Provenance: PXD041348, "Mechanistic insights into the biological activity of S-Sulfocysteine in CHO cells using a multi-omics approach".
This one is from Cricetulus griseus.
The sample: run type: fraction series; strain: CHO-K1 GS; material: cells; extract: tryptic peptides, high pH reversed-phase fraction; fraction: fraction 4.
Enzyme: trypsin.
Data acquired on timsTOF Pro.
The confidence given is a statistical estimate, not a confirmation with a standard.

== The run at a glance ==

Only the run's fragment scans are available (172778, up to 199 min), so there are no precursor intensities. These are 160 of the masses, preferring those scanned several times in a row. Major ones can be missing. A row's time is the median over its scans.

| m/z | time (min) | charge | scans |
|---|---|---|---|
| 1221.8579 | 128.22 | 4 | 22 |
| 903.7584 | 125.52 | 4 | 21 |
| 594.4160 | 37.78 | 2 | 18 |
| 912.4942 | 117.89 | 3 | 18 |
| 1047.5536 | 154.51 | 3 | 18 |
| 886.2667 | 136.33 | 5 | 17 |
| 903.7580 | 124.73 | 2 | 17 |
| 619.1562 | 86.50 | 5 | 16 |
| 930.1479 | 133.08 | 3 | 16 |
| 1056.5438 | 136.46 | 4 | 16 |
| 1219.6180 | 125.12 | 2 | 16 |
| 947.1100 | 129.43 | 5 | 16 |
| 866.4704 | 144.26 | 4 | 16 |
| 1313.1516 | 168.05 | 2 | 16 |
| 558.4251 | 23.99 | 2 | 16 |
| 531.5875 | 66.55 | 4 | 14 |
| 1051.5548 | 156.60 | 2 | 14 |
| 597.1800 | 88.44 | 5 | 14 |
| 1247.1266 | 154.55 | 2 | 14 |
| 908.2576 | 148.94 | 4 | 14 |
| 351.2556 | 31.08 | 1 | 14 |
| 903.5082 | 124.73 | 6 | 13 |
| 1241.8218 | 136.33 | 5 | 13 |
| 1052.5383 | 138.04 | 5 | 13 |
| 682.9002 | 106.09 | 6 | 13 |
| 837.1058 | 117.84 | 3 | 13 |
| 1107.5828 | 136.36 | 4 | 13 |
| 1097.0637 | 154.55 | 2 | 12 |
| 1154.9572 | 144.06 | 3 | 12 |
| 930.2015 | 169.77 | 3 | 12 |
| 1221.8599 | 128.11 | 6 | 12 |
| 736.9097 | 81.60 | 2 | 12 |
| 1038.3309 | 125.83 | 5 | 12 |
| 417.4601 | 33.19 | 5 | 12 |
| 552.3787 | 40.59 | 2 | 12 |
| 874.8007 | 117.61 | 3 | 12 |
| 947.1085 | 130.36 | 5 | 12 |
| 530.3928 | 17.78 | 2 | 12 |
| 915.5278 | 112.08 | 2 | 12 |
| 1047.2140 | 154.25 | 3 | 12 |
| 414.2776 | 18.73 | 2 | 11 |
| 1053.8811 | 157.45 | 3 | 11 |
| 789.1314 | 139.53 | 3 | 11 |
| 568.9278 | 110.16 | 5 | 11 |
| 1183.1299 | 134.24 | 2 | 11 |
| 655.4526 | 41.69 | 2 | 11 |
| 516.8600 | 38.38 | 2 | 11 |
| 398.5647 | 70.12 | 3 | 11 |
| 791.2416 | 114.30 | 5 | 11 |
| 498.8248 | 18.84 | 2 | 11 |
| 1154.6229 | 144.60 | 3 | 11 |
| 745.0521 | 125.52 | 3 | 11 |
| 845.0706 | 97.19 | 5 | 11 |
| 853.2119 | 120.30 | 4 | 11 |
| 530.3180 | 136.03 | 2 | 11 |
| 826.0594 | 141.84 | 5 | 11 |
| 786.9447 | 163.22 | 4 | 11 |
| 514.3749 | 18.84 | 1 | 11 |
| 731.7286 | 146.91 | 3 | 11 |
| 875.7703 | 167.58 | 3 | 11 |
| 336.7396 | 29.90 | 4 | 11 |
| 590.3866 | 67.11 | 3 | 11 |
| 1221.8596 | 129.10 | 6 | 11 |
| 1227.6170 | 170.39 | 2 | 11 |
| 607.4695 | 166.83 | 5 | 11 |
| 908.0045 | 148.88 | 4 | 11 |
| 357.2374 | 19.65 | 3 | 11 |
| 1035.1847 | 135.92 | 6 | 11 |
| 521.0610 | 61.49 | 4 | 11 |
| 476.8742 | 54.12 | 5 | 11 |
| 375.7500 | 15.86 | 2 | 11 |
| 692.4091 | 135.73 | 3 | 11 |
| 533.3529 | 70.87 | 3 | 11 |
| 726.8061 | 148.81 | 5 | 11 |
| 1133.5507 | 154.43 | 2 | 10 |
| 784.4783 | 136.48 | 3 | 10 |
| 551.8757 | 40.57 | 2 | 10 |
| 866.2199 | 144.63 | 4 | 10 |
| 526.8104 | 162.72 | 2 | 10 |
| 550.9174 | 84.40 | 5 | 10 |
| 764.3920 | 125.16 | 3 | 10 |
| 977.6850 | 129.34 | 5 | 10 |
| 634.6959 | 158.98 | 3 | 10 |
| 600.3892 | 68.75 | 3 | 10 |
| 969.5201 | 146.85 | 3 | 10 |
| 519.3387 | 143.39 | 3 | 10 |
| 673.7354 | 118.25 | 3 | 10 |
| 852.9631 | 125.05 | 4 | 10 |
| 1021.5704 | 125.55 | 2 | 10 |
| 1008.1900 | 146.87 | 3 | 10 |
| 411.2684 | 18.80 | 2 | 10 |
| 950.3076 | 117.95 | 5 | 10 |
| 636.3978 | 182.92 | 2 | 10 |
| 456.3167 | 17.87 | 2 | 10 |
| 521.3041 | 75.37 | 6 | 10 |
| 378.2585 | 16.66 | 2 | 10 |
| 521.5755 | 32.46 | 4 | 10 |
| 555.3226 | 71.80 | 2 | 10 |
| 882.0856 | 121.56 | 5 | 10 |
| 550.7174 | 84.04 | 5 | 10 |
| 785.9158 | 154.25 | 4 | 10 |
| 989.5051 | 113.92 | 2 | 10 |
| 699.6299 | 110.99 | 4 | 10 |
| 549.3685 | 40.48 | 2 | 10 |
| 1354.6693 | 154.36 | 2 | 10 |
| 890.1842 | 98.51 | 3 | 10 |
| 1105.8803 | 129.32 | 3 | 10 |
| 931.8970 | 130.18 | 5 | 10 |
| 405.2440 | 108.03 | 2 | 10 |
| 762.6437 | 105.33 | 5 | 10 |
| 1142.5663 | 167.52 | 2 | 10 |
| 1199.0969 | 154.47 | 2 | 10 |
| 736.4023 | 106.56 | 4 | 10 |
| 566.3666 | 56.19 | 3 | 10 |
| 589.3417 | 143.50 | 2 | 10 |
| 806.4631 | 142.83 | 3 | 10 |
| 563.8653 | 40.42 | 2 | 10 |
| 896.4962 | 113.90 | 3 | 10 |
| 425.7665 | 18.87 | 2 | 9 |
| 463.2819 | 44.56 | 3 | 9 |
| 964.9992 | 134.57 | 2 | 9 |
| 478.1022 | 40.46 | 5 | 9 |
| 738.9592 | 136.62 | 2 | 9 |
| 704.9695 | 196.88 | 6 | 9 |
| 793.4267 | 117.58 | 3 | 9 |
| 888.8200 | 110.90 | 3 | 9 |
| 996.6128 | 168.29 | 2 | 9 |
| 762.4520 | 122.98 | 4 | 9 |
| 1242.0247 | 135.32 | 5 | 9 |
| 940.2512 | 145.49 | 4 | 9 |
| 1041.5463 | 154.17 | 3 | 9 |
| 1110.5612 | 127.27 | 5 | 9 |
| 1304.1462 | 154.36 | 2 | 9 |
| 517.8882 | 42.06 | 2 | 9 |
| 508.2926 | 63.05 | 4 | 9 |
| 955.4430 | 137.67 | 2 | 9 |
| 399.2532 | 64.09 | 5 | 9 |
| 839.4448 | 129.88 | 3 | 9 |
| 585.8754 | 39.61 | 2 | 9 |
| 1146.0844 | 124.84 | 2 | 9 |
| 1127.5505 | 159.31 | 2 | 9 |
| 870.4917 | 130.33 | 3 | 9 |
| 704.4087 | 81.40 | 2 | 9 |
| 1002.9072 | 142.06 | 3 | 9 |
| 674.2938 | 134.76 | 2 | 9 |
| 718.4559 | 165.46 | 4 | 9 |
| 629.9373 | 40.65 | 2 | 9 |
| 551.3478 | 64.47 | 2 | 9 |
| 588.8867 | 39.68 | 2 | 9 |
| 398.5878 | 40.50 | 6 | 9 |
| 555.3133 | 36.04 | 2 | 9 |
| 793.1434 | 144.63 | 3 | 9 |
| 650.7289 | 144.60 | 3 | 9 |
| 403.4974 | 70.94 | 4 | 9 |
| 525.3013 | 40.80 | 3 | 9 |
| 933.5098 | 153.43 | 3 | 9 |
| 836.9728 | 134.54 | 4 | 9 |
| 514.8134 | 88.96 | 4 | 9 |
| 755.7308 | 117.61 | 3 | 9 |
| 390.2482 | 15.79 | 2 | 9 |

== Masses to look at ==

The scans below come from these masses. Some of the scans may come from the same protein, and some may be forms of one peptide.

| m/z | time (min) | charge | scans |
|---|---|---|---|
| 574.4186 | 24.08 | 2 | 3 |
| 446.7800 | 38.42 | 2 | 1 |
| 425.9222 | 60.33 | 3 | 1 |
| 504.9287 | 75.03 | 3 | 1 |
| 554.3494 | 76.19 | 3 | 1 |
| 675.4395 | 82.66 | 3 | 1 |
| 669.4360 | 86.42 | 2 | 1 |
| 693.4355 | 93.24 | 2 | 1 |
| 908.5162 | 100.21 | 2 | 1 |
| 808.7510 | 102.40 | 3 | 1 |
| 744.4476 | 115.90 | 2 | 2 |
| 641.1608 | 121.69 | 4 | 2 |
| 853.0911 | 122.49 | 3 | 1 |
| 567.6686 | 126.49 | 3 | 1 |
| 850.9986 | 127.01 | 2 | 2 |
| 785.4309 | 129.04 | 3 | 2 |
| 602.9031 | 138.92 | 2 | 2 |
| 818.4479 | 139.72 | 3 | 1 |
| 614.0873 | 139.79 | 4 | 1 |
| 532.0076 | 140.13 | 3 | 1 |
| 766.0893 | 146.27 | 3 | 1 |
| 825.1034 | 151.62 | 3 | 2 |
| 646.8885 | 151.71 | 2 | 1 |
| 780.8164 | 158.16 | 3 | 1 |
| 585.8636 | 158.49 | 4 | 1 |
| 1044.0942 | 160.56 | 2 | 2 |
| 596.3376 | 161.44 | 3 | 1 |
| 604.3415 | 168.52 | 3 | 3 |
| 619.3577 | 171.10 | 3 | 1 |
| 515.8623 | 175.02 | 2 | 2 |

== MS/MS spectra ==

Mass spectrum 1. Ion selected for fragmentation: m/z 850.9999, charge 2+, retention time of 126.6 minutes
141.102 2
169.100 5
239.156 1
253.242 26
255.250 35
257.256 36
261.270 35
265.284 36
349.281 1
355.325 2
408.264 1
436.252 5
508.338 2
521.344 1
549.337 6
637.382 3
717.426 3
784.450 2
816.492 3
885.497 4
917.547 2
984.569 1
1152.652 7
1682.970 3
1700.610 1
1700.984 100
ID: (+304.21)-MLPAVTFEGK(+304.21) 0.90
Source protein: UDP-N-acetylhexosamine pyrophosphorylase-like protein 1 (I79_023952, G3IJB9)
Peak identities: 408.264 a1, 436.252 b1, 508.338 y2, 521.344 a2, 549.337 b2, 637.382 y3, 717.426 b4, 784.450 y4, 816.492 b5, 885.497 y5, 917.547 b6, 984.569 y6, 1152.652 y8, 1700.984 prec

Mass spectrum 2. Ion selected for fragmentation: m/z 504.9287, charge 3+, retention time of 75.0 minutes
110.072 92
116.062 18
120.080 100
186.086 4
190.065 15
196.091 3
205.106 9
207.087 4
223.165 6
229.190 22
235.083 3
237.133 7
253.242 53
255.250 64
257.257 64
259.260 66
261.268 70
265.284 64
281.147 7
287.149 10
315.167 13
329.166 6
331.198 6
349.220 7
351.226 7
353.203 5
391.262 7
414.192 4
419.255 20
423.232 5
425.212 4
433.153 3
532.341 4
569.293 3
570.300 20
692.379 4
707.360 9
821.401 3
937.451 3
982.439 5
ID: (+304.21)-NIC(+57.02)NHFFTR 0.85
Source protein: UDP-N-acetylhexosamine pyrophosphorylase-like protein 1 (I79_023952, G3IJB9)
Peak identities: 110.072 immonium H, 120.080 immonium F, 391.262 a1, 419.255 b1, 423.232 y3, 532.341 b2, 570.300 y4, 707.360 y5, 821.401 y6

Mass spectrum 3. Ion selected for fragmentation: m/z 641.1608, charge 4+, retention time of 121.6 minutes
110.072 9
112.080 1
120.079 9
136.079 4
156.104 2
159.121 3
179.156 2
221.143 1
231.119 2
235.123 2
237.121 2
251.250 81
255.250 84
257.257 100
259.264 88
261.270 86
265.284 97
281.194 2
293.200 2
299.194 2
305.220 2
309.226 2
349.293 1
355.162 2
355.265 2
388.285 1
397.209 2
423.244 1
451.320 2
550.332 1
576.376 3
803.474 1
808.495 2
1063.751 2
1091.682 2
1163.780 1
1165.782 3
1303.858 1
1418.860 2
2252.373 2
ID: (+304.21)-K(+304.21)PEQIVDFLK(+304.21)K(+304.21) 0.90
Source protein: Serine/threonine-protein phosphatase 6 regulatory subunit 3 isoform X1 (Ppp6r3, A0A9J7JKW5)
Peak identities: 120.079 immonium F, 451.320 y1, 1091.682 b4, 1418.860 b7

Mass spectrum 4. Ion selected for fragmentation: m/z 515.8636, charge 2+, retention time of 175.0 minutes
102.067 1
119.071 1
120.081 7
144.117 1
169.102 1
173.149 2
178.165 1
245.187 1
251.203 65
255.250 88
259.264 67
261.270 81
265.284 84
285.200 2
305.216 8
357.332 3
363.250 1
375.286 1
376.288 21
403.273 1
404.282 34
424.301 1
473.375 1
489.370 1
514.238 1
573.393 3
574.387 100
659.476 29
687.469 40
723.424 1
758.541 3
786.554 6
ID: unidentified

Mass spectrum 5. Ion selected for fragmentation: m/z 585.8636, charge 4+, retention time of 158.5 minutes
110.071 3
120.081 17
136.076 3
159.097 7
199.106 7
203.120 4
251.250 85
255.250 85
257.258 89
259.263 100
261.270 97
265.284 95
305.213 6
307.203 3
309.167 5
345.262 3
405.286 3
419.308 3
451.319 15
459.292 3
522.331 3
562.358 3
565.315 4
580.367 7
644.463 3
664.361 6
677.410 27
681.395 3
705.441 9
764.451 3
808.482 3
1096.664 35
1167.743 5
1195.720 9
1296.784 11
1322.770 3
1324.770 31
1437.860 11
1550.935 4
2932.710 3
ID: (+304.21)-LMDK(+304.21)VELLLPEK(+304.21) 0.99
Source protein: Mitochondrial pyruvate carrier (Mpc2, A0A9J7JRV3)
Peak identities: 305.213 whole tag, 451.319 y1, 562.358 y2-H2O, 580.367 y2, 664.361 b3, 677.410 y3, 1096.664 b4, 1195.720 b5, 1296.784 a6, 1324.770 b6, 1437.860 b7, 1550.935 b8

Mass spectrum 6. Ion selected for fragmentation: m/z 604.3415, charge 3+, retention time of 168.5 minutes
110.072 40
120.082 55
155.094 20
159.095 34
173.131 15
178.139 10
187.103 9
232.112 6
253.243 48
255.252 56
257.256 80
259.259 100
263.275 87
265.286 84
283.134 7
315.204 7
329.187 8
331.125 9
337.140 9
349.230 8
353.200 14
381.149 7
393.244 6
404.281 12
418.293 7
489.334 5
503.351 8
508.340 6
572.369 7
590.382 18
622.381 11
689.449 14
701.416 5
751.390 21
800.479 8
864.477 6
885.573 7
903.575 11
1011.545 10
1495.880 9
ID: (+304.21)-LADPVFIGFC(+57.02)VLR 0.90
Source protein: UDP-N-acetylhexosamine pyrophosphorylase-like protein 1 (I79_023952, G3IJB9)
Peak identities: 120.082 immonium F, 418.293 b1, 489.334 b2, 701.416 b4, 751.390 y6, 800.479 b5, 864.477 y7, 1011.545 y8

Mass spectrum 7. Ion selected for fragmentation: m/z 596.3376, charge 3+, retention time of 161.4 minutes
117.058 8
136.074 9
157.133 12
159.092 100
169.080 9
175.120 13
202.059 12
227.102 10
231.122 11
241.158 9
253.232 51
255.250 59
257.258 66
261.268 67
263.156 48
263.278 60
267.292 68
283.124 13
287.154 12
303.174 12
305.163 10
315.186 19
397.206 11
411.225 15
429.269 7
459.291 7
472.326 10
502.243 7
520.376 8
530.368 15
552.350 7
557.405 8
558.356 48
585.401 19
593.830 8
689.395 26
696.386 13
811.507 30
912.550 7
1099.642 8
ID: (+304.21)-PGVMWTPELALLR 0.90
Source protein: Tetratricopeptide repeat protein 27 (Ttc27, A0A9J7GCC2)
Peak identities: 159.092 immonium W, 175.120 y1, 411.225 internal-PELA, 459.291 b2, 472.326 y4, 530.368 a3, 558.356 b3, 585.401 y5, 689.395 b4, 811.507 y7, 912.550 y8

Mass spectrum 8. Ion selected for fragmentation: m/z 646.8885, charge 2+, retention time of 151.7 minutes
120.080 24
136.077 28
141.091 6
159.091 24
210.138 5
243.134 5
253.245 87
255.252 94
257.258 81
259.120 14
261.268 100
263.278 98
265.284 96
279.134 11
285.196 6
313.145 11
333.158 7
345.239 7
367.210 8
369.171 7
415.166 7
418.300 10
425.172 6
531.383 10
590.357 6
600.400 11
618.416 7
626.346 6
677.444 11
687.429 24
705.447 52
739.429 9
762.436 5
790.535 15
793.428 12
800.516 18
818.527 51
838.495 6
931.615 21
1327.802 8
ID: (+304.21)-LISSLLQTN 0.99
Source protein: Serine/threonine-protein phosphatase 6 regulatory subunit 3 isoform X1 (Ppp6r3, A0A9J7JKW5)
Peak identities: 418.300 b1, 531.383 b2, 600.400 b3-H2O, 618.416 b3, 705.447 b4, 790.535 a5, 800.516 b5-H2O, 818.527 b5, 931.615 b6

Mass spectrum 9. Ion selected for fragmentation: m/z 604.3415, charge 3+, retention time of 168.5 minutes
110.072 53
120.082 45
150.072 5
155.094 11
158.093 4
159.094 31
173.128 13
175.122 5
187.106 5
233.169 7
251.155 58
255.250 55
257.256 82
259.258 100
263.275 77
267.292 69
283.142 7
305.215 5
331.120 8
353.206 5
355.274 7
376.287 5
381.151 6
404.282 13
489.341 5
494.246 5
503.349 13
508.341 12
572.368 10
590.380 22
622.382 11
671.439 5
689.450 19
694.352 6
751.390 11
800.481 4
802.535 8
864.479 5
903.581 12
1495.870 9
The same precursor as scan 6 and at about the same time. The peaks in common include that scan's b2, b5, y6 and y7.
ID: (+304.21)-LADPVFIGFC(+57.02)VLR 0.90
Source protein: UDP-N-acetylhexosamine pyrophosphorylase-like protein 1 (I79_023952, G3IJB9)
Peak identities: 120.082 immonium F, 158.093 y1-NH3, 175.122 y1, 305.215 whole tag, 489.341 b2, 751.390 y6, 800.481 b5, 864.479 y7

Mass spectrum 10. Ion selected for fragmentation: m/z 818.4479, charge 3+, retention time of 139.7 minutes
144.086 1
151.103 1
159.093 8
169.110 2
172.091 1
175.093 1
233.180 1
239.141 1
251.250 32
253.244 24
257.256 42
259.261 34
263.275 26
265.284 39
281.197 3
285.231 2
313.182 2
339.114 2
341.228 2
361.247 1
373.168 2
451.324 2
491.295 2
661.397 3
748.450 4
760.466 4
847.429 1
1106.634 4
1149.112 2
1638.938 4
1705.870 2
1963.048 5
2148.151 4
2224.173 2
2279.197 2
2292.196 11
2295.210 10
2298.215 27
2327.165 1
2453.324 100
ID: (+304.21)-WGLVC(+57.02)AGLADMARPAEK(+304.21) 0.90
Source protein: Mitochondrial pyruvate carrier (Mpc2, A0A9J7JRV3)
Peak identities: 159.093 immonium W, 451.324 y1, 491.295 b1, 661.397 b3, 748.450 y4, 760.466 b4, 847.429 y13²⁺, 1106.634 y7, 1705.870 b13, 1963.048 y16, 2453.324 prec

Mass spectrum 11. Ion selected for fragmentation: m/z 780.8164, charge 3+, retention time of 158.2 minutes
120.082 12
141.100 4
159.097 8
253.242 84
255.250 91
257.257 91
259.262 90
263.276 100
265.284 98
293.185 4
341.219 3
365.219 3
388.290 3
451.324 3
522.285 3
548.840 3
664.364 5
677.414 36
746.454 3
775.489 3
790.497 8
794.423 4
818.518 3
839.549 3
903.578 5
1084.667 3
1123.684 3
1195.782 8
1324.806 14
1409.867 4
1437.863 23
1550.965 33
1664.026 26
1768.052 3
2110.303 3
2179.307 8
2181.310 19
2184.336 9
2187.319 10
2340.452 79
Same neutral mass as scan 5, at another charge and at about the same time. Recurring here: that scan's b3, b7, y1 and y3.
ID: (+304.21)-LMDK(+304.21)VELLLPEK(+304.21) 0.99
Source protein: Mitochondrial pyruvate carrier (Mpc2, A0A9J7JRV3)
Peak identities: 451.324 y1, 548.840 b4²⁺, 664.364 b3, 677.414 y3, 790.497 y4, 903.578 y5, 1409.867 a7, 1437.863 b7, 1664.026 b9

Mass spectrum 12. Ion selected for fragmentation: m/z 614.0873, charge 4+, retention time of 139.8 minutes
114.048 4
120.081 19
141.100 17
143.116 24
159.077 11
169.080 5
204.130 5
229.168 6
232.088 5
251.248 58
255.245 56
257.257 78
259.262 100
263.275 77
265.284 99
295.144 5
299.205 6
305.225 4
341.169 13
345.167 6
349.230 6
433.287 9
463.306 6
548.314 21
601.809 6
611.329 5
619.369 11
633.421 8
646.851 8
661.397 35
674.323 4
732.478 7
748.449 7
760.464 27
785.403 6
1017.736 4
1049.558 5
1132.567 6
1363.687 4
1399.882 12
The same neutral mass as scan 10, at another charge and at about the same time. The peaks in common include scan 10's b3, b4 and y4.
ID: (+304.21)-WGLVC(+57.02)AGLADMARPAEK(+304.21) 0.90
Source protein: Mitochondrial pyruvate carrier (Mpc2, A0A9J7JRV3)
Peak identities: 548.314 b2, 611.329 y8²⁺, 646.851 y9²⁺, 661.397 b3, 748.449 y4, 760.464 b4

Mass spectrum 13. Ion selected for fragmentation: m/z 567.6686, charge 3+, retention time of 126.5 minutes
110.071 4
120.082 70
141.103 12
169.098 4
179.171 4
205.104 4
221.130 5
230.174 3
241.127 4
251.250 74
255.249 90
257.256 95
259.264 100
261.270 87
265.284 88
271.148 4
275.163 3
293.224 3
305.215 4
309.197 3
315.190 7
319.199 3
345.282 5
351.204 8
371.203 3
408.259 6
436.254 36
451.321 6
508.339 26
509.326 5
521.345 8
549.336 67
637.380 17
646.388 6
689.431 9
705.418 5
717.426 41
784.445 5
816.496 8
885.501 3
The same neutral mass as scan 1, in a different charge state and at about the same time. The peaks in common include that scan's b1, b2, b4, b5, y2, y3, y4 and y5.
ID: (+304.21)-MLPAVTFEGK(+304.21) 0.99
Source protein: UDP-N-acetylhexosamine pyrophosphorylase-like protein 1 (I79_023952, G3IJB9)
Peak identities: 120.082 immonium F, 305.215 whole tag, 319.199 y3²⁺, 408.259 a1, 436.254 b1, 451.321 y1, 508.339 y2, 521.345 a2, 549.336 b2, 637.380 y3, 646.388 b3, 689.431 a4, 717.426 b4, 784.445 y4, 816.496 b5, 885.501 y5

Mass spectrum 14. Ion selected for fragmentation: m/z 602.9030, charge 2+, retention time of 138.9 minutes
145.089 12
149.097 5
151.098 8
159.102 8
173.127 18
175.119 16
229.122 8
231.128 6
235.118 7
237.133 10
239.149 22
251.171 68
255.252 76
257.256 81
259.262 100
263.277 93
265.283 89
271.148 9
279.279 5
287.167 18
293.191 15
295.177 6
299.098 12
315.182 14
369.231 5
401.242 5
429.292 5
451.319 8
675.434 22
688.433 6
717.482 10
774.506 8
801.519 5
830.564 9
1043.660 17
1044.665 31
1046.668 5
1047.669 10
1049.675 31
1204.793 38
ID: (+304.21)-VLSILISR 0.90
Source protein: Serine/threonine-protein phosphatase 6 regulatory subunit 3 isoform X1 (Ppp6r3, A0A9J7JKW5)
Peak identities: 175.119 y1, 688.433 y6, 717.482 b4, 801.519 y7, 830.564 b5, 1204.793 prec

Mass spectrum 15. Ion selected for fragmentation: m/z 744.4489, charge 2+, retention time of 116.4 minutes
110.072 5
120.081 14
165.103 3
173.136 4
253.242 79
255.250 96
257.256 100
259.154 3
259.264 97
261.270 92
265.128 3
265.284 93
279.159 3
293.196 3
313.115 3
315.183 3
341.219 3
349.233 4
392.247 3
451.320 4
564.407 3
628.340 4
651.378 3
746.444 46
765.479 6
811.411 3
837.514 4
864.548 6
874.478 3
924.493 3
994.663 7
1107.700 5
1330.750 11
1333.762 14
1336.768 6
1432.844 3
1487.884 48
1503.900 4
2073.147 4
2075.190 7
ID: (+304.21)-AFQC(+57.02)LLK(+304.21) 0.90
Source protein: Tetratricopeptide repeat protein 27 (Ttc27, A0A9J7GCC2)
Peak identities: 120.081 immonium F, 451.320 y1, 564.407 y2, 651.378 b3, 811.411 b4, 837.514 y4, 924.493 b5, 1487.884 prec

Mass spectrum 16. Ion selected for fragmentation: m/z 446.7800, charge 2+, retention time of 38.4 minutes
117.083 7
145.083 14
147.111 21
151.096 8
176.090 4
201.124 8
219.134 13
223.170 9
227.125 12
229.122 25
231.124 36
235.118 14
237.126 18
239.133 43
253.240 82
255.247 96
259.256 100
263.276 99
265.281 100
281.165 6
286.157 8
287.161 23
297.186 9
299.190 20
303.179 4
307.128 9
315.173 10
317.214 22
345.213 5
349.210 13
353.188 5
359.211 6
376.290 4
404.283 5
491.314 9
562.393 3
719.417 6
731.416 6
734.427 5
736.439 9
ID: none found

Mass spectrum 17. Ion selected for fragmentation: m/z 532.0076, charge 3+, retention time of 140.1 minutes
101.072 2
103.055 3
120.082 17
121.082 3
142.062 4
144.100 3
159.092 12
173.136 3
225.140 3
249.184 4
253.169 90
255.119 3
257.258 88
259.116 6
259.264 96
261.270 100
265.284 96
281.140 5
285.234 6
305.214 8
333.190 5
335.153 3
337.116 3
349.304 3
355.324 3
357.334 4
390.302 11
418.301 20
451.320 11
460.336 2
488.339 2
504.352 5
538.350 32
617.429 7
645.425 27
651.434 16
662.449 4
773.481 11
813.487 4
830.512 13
ID: (+304.21)-LNLQGLLSK(+304.21) 0.99
Source protein: Tetratricopeptide repeat protein 27 (Ttc27, A0A9J7GCC2)
Peak identities: 101.072 immonium Q, 305.214 whole tag, 390.302 a1, 418.301 b1, 451.320 y1, 504.352 a2, 538.350 y2, 617.429 a3, 645.425 b3, 651.434 y3, 773.481 b4, 813.487 b5-NH3, 830.512 b5

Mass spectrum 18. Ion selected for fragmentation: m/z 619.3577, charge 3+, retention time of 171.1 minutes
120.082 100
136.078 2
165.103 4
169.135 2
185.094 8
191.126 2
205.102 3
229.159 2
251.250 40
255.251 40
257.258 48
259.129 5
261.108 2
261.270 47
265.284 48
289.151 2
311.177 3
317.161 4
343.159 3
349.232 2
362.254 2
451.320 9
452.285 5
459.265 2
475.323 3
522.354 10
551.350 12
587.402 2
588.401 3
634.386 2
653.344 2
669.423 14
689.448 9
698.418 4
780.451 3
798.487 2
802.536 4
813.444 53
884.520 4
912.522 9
ID: (+304.21)-FVFDVFQFAK(+304.21) 0.99
Source protein: UDP-N-acetylhexosamine pyrophosphorylase-like protein 1 (I79_023952, G3IJB9)
Peak identities: 120.082 immonium F, 451.320 y1, 452.285 b1, 522.354 y2, 551.350 b2, 669.423 y3, 698.418 b3, 780.451 y4-NH3, 813.444 b4, 884.520 a5, 912.522 b5

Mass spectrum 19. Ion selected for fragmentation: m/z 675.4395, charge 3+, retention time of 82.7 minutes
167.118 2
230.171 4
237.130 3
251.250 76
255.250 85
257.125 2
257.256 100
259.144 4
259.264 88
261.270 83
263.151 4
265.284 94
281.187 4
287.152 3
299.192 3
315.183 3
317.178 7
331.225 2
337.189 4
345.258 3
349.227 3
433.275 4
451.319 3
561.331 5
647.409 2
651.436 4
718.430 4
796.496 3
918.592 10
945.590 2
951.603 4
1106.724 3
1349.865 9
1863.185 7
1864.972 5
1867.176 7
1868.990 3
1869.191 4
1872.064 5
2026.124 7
ID: (+304.21)-QQIK(+304.21)PAVTVK(+304.21) 0.90
Source protein: COMM domain containing 2 (Commd2, G3IA75)
Peak identities: 433.275 b1, 451.319 y1, 561.331 b2, 651.436 y3, 918.592 y6, 1106.724 b4

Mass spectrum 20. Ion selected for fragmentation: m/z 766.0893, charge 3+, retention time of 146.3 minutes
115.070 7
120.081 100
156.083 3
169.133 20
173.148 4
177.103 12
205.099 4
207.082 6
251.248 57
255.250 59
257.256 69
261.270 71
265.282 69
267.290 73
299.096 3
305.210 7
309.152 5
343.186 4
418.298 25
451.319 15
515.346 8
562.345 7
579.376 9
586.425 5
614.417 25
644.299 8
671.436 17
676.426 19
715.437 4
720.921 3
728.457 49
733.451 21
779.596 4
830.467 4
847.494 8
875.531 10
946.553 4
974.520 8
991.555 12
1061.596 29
ID: (+304.21)-LPVGGFADLMGSNGPQK(+304.21) 0.99
Source protein: E3 ubiquitin-protein ligase (A0A8C2MMI2)
Peak identities: 120.081 immonium F, 418.298 b1, 451.319 y1, 515.346 b2, 562.345 y2-NH3, 579.376 y2, 586.425 a3, 614.417 b3, 671.436 b4, 676.426 y3, 715.437 y4-H2O, 728.457 b5, 733.451 y4, 830.467 y5-NH3, 847.494 y5, 875.531 b6, 946.553 b7, 974.520 y7-NH3, 991.555 y7, 1061.596 b8

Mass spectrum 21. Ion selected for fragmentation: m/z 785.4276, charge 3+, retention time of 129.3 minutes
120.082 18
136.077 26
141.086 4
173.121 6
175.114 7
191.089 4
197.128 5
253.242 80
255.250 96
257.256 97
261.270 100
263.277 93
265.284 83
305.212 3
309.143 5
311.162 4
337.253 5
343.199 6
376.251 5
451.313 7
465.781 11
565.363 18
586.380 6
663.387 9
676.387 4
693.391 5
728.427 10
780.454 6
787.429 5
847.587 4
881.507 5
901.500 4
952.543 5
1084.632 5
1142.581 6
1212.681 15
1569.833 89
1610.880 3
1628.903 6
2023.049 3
ID: (+304.21)-FIYGNQDLFATSQNK(+304.21) 0.99
Source protein: E3 ubiquitin-protein ligase (A0A8C2MMI2)
Peak identities: 120.082 immonium F, 136.077 immonium Y, 305.212 whole tag, 451.313 y1, 565.363 b2, 676.387 y3-NH3, 728.427 b3, 780.454 y4, 881.507 y5, 952.543 y6, 1142.581 b7, 1212.681 y8, 1569.833 y11

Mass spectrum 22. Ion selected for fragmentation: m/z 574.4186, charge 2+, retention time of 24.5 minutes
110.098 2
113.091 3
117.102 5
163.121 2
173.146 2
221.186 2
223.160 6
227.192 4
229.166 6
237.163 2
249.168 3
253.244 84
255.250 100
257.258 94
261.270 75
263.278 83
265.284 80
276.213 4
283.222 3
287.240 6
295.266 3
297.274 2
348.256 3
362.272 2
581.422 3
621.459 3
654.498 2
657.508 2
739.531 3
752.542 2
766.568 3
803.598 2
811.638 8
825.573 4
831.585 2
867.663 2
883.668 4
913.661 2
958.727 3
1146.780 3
ID: unidentified

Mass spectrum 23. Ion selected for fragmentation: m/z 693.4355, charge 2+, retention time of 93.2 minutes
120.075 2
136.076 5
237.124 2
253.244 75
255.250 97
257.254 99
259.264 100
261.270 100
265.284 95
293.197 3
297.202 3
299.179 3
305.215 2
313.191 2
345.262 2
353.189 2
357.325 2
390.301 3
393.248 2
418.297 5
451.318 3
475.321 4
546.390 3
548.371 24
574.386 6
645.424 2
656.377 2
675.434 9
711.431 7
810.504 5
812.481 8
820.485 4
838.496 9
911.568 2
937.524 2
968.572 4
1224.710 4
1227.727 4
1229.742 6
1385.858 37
ID: (+304.21)-LGVTYPK(+304.21) 0.90
Source protein: UDP-N-acetylhexosamine pyrophosphorylase-like protein 1 (I79_023952, G3IJB9)
Peak identities: 136.076 immonium Y, 305.215 whole tag, 390.301 a1, 418.297 b1, 451.318 y1, 475.321 b2, 546.390 a3, 548.371 y2, 574.386 b3, 675.434 b4, 711.431 y3, 810.504 a5, 812.481 y4, 820.485 b5-H2O, 838.496 b5, 968.572 y6, 1385.858 prec

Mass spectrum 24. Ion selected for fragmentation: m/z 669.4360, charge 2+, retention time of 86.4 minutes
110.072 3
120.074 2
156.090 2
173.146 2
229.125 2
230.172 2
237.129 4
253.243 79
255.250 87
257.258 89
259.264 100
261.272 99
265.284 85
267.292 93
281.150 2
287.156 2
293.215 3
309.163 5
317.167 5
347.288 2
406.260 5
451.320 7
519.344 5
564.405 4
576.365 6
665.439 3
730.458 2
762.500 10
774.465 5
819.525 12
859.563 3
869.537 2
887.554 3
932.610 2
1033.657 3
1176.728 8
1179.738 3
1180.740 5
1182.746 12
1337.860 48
ID: (+304.21)-TLGPTIK(+304.21) 0.90
Source protein: UDP-N-acetylhexosamine pyrophosphorylase-like protein 1 (I79_023952, G3IJB9)
Peak identities: 406.260 b1, 451.320 y1, 519.344 b2, 564.405 y2, 576.365 b3, 665.439 y3, 762.500 y4, 774.465 b5, 819.525 y5, 869.537 b6-H2O, 887.554 b6, 932.610 y6, 1337.860 prec

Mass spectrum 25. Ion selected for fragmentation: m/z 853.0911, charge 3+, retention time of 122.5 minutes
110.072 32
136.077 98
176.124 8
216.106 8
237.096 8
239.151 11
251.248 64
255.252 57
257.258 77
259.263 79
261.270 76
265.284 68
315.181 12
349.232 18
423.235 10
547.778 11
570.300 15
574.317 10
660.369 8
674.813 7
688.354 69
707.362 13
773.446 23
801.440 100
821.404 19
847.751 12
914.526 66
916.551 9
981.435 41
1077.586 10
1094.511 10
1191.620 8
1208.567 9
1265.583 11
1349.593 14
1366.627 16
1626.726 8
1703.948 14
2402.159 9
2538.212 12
Compared with scan 2, the neutral mass is about 1044.49 Da heavier. Shared peaks include that scan's y3, y4, y5 and y6.
ID: (+304.21)-GPDGGLLYNTGNIC(+57.02)NHFFTR 0.99
Source protein: UDP-N-acetylhexosamine pyrophosphorylase-like protein 1 (I79_023952, G3IJB9)
Peak identities: 110.072 immonium H, 136.077 immonium Y, 423.235 y3, 570.300 y4, 574.317 b3, 674.813 y11-H2O²⁺, 688.354 b5, 707.362 y5, 773.446 a6, 801.440 b6, 821.404 y6, 914.526 b7, 981.435 y7, 1077.586 b8, 1094.511 y8, 1191.620 b9, 1208.567 y9, 1265.583 y10, 1349.593 y11-NH3, 1366.627 y11, 1626.726 y13-NH3

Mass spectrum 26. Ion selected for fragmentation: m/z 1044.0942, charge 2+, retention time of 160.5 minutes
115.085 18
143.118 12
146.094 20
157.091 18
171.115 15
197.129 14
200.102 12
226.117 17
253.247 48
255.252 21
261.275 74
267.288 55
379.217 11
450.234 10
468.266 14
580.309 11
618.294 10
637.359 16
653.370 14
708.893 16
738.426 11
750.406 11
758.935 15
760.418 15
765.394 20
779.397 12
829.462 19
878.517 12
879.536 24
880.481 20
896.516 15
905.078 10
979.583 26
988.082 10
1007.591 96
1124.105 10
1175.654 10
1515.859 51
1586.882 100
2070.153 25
ID: (+304.21)-VSFLGAQPSPQVAAVAQL 0.75
Source protein: COMM domain-containing protein 5 (Commd5, G3IN17), if the peptide is right
Peak identities: 580.309 internal-PSPQVA, 879.536 b6, 896.516 y9, 1007.591 b7, 1515.859 b12, 1586.882 b13

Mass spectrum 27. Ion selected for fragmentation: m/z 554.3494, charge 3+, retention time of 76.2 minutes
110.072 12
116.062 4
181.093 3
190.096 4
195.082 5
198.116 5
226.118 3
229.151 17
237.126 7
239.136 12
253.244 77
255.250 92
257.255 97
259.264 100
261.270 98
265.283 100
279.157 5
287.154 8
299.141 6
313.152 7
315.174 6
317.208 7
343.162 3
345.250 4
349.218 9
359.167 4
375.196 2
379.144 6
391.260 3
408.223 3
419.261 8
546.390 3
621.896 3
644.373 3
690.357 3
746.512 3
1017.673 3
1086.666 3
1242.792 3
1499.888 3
ID: (+304.21)-NPQSILK(+304.21)PR 0.80
Source protein: Ubiquinol-cytochrome c reductase complex assembly factor 1 (LOC100754679, A0A8C2QIM5), if the peptide is right
Peak identities: 391.260 a1, 419.261 b1, 621.896 y8²⁺, 644.373 b3, 1017.673 y6, 1242.792 y8

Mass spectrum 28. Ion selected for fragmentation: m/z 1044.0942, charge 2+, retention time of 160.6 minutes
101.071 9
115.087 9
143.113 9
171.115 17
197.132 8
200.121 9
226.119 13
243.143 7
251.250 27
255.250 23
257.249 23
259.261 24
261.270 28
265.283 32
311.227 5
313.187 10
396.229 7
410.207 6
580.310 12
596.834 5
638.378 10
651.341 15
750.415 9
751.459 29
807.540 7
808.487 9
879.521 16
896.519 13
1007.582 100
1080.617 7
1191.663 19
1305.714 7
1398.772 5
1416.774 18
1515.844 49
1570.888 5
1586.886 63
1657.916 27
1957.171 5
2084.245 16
ID: (+304.21)-VSFLGAQPSPQVAAVAQL 0.99
Source protein: COMM domain-containing protein 5 (Commd5, G3IN17)
Peak identities: 101.071 immonium Q, 226.119 internal-QP, 313.187 y3-H2O, 580.310 internal-PSPQVA, 638.378 b3, 751.459 b4, 808.487 b5, 879.521 b6, 896.519 y9, 1007.582 b7, 1191.663 b9, 1398.772 b11-H2O, 1416.774 b11, 1515.844 b12, 1586.886 b13, 1657.916 b14

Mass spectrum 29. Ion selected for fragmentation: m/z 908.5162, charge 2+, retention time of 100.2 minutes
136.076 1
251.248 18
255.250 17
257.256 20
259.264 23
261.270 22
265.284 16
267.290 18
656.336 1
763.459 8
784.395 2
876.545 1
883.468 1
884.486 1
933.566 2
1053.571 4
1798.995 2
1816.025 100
ID: (+304.21)-GMYQVGLPSQK(+304.21) 0.90
Source protein: UDP-N-acetylhexosamine pyrophosphorylase-like protein 1 (I79_023952, G3IJB9)
Peak identities: 136.076 immonium Y, 656.336 b3, 763.459 y4, 784.395 b4, 876.545 y5, 883.468 b5, 933.566 y6, 1053.571 b7, 1816.025 prec

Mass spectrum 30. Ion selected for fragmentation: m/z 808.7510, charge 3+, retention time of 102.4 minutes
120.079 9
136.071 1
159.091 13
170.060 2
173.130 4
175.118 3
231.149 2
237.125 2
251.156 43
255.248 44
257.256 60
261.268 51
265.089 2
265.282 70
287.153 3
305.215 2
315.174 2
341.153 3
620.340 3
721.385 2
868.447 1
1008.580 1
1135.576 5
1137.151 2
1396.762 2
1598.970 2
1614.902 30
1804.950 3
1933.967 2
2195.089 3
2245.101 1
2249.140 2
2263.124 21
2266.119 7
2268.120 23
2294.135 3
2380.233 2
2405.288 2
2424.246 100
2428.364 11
ID: (+304.21)-WETFC(+57.02)TSSLGETNK(+304.21)R 0.90
Source protein: Serine/threonine-protein phosphatase 6 regulatory subunit 3 isoform X1 (Ppp6r3, A0A9J7JKW5)
Peak identities: 120.079 immonium F, 159.091 immonium W, 175.118 y1, 305.215 whole tag, 620.340 b2, 721.385 b3, 868.447 b4, 1008.580 y6, 1396.762 y10, 1804.950 y13, 1933.967 y14, 2424.246 prec

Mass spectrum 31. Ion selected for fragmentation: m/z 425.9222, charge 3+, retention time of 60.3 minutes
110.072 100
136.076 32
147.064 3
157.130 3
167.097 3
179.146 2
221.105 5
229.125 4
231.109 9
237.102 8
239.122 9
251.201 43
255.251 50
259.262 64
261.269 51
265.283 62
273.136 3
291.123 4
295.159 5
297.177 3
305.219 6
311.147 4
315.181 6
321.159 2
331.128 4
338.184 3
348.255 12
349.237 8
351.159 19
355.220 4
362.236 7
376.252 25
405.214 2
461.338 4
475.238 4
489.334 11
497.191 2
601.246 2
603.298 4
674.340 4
ID: (+304.21)-ALLAQHYR 0.99
Source protein: UDP-N-acetylhexosamine pyrophosphorylase-like protein 1 (I79_023952, G3IJB9)
Peak identities: 110.072 immonium H, 136.076 immonium Y, 321.159 y2-NH3, 338.184 y2, 348.255 a1, 376.252 b1, 461.338 a2, 475.238 y3, 489.334 b2, 603.298 y4, 674.340 y5

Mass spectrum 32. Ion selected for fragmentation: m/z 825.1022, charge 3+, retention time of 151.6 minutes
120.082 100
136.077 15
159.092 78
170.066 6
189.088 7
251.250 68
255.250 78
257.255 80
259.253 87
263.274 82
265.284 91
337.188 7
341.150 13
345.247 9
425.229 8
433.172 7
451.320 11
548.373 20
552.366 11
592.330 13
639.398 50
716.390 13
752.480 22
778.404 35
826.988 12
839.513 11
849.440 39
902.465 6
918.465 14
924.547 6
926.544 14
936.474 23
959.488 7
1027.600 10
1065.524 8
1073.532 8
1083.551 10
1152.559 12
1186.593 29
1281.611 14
ID: (+304.21)-ETGWASFSEFTSSLSTK(+304.21) 0.90
Source protein: Serine/threonine-protein phosphatase 6 regulatory subunit 3 isoform X1 (Ppp6r3, A0A9J7JKW5)
Peak identities: 120.082 immonium F, 159.092 immonium W, 189.088 internal-TS, 451.320 y1, 552.366 y2, 592.330 b3, 639.398 y3, 752.480 y4, 778.404 b4, 839.513 y5, 849.440 b5, 918.465 b6-H2O, 926.544 y6, 936.474 b6, 1027.600 y7, 1065.524 b7-H2O, 1083.551 b7, 1152.559 b8-H2O, 1281.611 b9-H2O

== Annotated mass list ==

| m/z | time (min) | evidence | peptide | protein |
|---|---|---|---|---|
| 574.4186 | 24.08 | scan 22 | unassigned | - |
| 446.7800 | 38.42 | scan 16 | unassigned | - |
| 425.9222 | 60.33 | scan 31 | (+304.21)-ALLAQHYR | UDP-N-acetylhexosamine pyrophosphorylase-like protein 1 (G3IJB9) |
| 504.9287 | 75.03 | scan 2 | (+304.21)-NIC(+57.02)NHFFTR | UDP-N-acetylhexosamine pyrophosphorylase-like protein 1 (G3IJB9) |
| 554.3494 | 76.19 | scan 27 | (+304.21)-NPQSILK(+304.21)PR (uncertain) | Ubiquinol-cytochrome c reductase complex assembly factor 1 (A0A8C2QIM5), if the peptide is right |
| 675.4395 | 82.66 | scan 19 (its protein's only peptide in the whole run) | (+304.21)-QQIK(+304.21)PAVTVK(+304.21) | Commd2 (rests on one peptide) |
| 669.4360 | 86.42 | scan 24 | (+304.21)-TLGPTIK(+304.21) | UDP-N-acetylhexosamine pyrophosphorylase-like protein 1 (G3IJB9) |
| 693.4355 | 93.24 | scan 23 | (+304.21)-LGVTYPK(+304.21) | UDP-N-acetylhexosamine pyrophosphorylase-like protein 1 (G3IJB9) |
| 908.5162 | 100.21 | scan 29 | (+304.21)-GMYQVGLPSQK(+304.21) | UDP-N-acetylhexosamine pyrophosphorylase-like protein 1 (G3IJB9) |
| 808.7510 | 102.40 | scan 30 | (+304.21)-WETFC(+57.02)TSSLGETNK(+304.21)R | Ppp6r3 |
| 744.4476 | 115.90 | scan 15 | (+304.21)-AFQC(+57.02)LLK(+304.21) | Ttc27 |
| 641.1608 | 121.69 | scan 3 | (+304.21)-K(+304.21)PEQIVDFLK(+304.21)K(+304.21) | Ppp6r3 |
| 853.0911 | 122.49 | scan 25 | (+304.21)-GPDGGLLYNTGNIC(+57.02)NHFFTR | UDP-N-acetylhexosamine pyrophosphorylase-like protein 1 (G3IJB9) |
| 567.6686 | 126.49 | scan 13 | (+304.21)-MLPAVTFEGK(+304.21) | UDP-N-acetylhexosamine pyrophosphorylase-like protein 1 (G3IJB9) |
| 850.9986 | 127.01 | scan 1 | (+304.21)-MLPAVTFEGK(+304.21) | UDP-N-acetylhexosamine pyrophosphorylase-like protein 1 (G3IJB9) |
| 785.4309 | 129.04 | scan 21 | (+304.21)-FIYGNQDLFATSQNK(+304.21) | E3 ubiquitin-protein ligase (A0A8C2MMI2) |
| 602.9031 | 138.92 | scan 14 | (+304.21)-VLSILISR | Ppp6r3 |
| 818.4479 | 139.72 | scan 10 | (+304.21)-WGLVC(+57.02)AGLADMARPAEK(+304.21) | Mpc2 |
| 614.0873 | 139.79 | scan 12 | (+304.21)-WGLVC(+57.02)AGLADMARPAEK(+304.21) | Mpc2 |
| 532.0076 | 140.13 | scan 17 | (+304.21)-LNLQGLLSK(+304.21) | Ttc27 |
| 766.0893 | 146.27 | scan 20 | (+304.21)-LPVGGFADLMGSNGPQK(+304.21) | E3 ubiquitin-protein ligase (A0A8C2MMI2) |
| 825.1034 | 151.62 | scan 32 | (+304.21)-ETGWASFSEFTSSLSTK(+304.21) | Ppp6r3 |
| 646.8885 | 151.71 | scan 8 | (+304.21)-LISSLLQTN | Ppp6r3 |
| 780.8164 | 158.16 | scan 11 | (+304.21)-LMDK(+304.21)VELLLPEK(+304.21) | Mpc2 |
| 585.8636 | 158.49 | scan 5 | (+304.21)-LMDK(+304.21)VELLLPEK(+304.21) | Mpc2 |
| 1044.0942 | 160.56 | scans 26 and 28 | (+304.21)-VSFLGAQPSPQVAAVAQL | Commd5 |
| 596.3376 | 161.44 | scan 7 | (+304.21)-PGVMWTPELALLR | Ttc27 |
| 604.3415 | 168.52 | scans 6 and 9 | (+304.21)-LADPVFIGFC(+57.02)VLR | UDP-N-acetylhexosamine pyrophosphorylase-like protein 1 (G3IJB9) |
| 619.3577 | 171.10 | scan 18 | (+304.21)-FVFDVFQFAK(+304.21) | UDP-N-acetylhexosamine pyrophosphorylase-like protein 1 (G3IJB9) |
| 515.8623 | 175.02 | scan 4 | unassigned | - |

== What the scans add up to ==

- Scans 1, 2, 6, 9, 13, 18, 23, 24, 25, 29 and 31: 9 peptides of UDP-N-acetylhexosamine pyrophosphorylase-like protein 1 (I79_023952, G3IJB9). These scans cover residues 119-136, 173-179, 201-210, 262-274, 319-338, 384-393 and 442-449 of its 523 residues.
- Scans 3, 8, 14, 30 and 32: 5 peptides of Serine/threonine-protein phosphatase 6 regulatory subunit 3 isoform X1 (Ppp6r3, A0A9J7JKW5). These scans cover residues 127-145, 350-358, 496-510 and 717-733 of its 889 residues.
- Scans 5, 10, 11 and 12: 2 peptides of Mitochondrial pyruvate carrier (Mpc2, A0A9J7JRV3). These scans cover residues 16-27 and 50-66 of its 129 residues.
- Scans 7, 15 and 17: 3 peptides of Tetratricopeptide repeat protein 27 (Ttc27, A0A9J7GCC2). These scans cover residues 2-14, 737-743 and 797-805 of its 847 residues.
- Scans 20 and 21: 2 peptides of E3 ubiquitin-protein ligase (A0A8C2MMI2). These scans cover residues 399-413 and 818-834 of its 884 residues.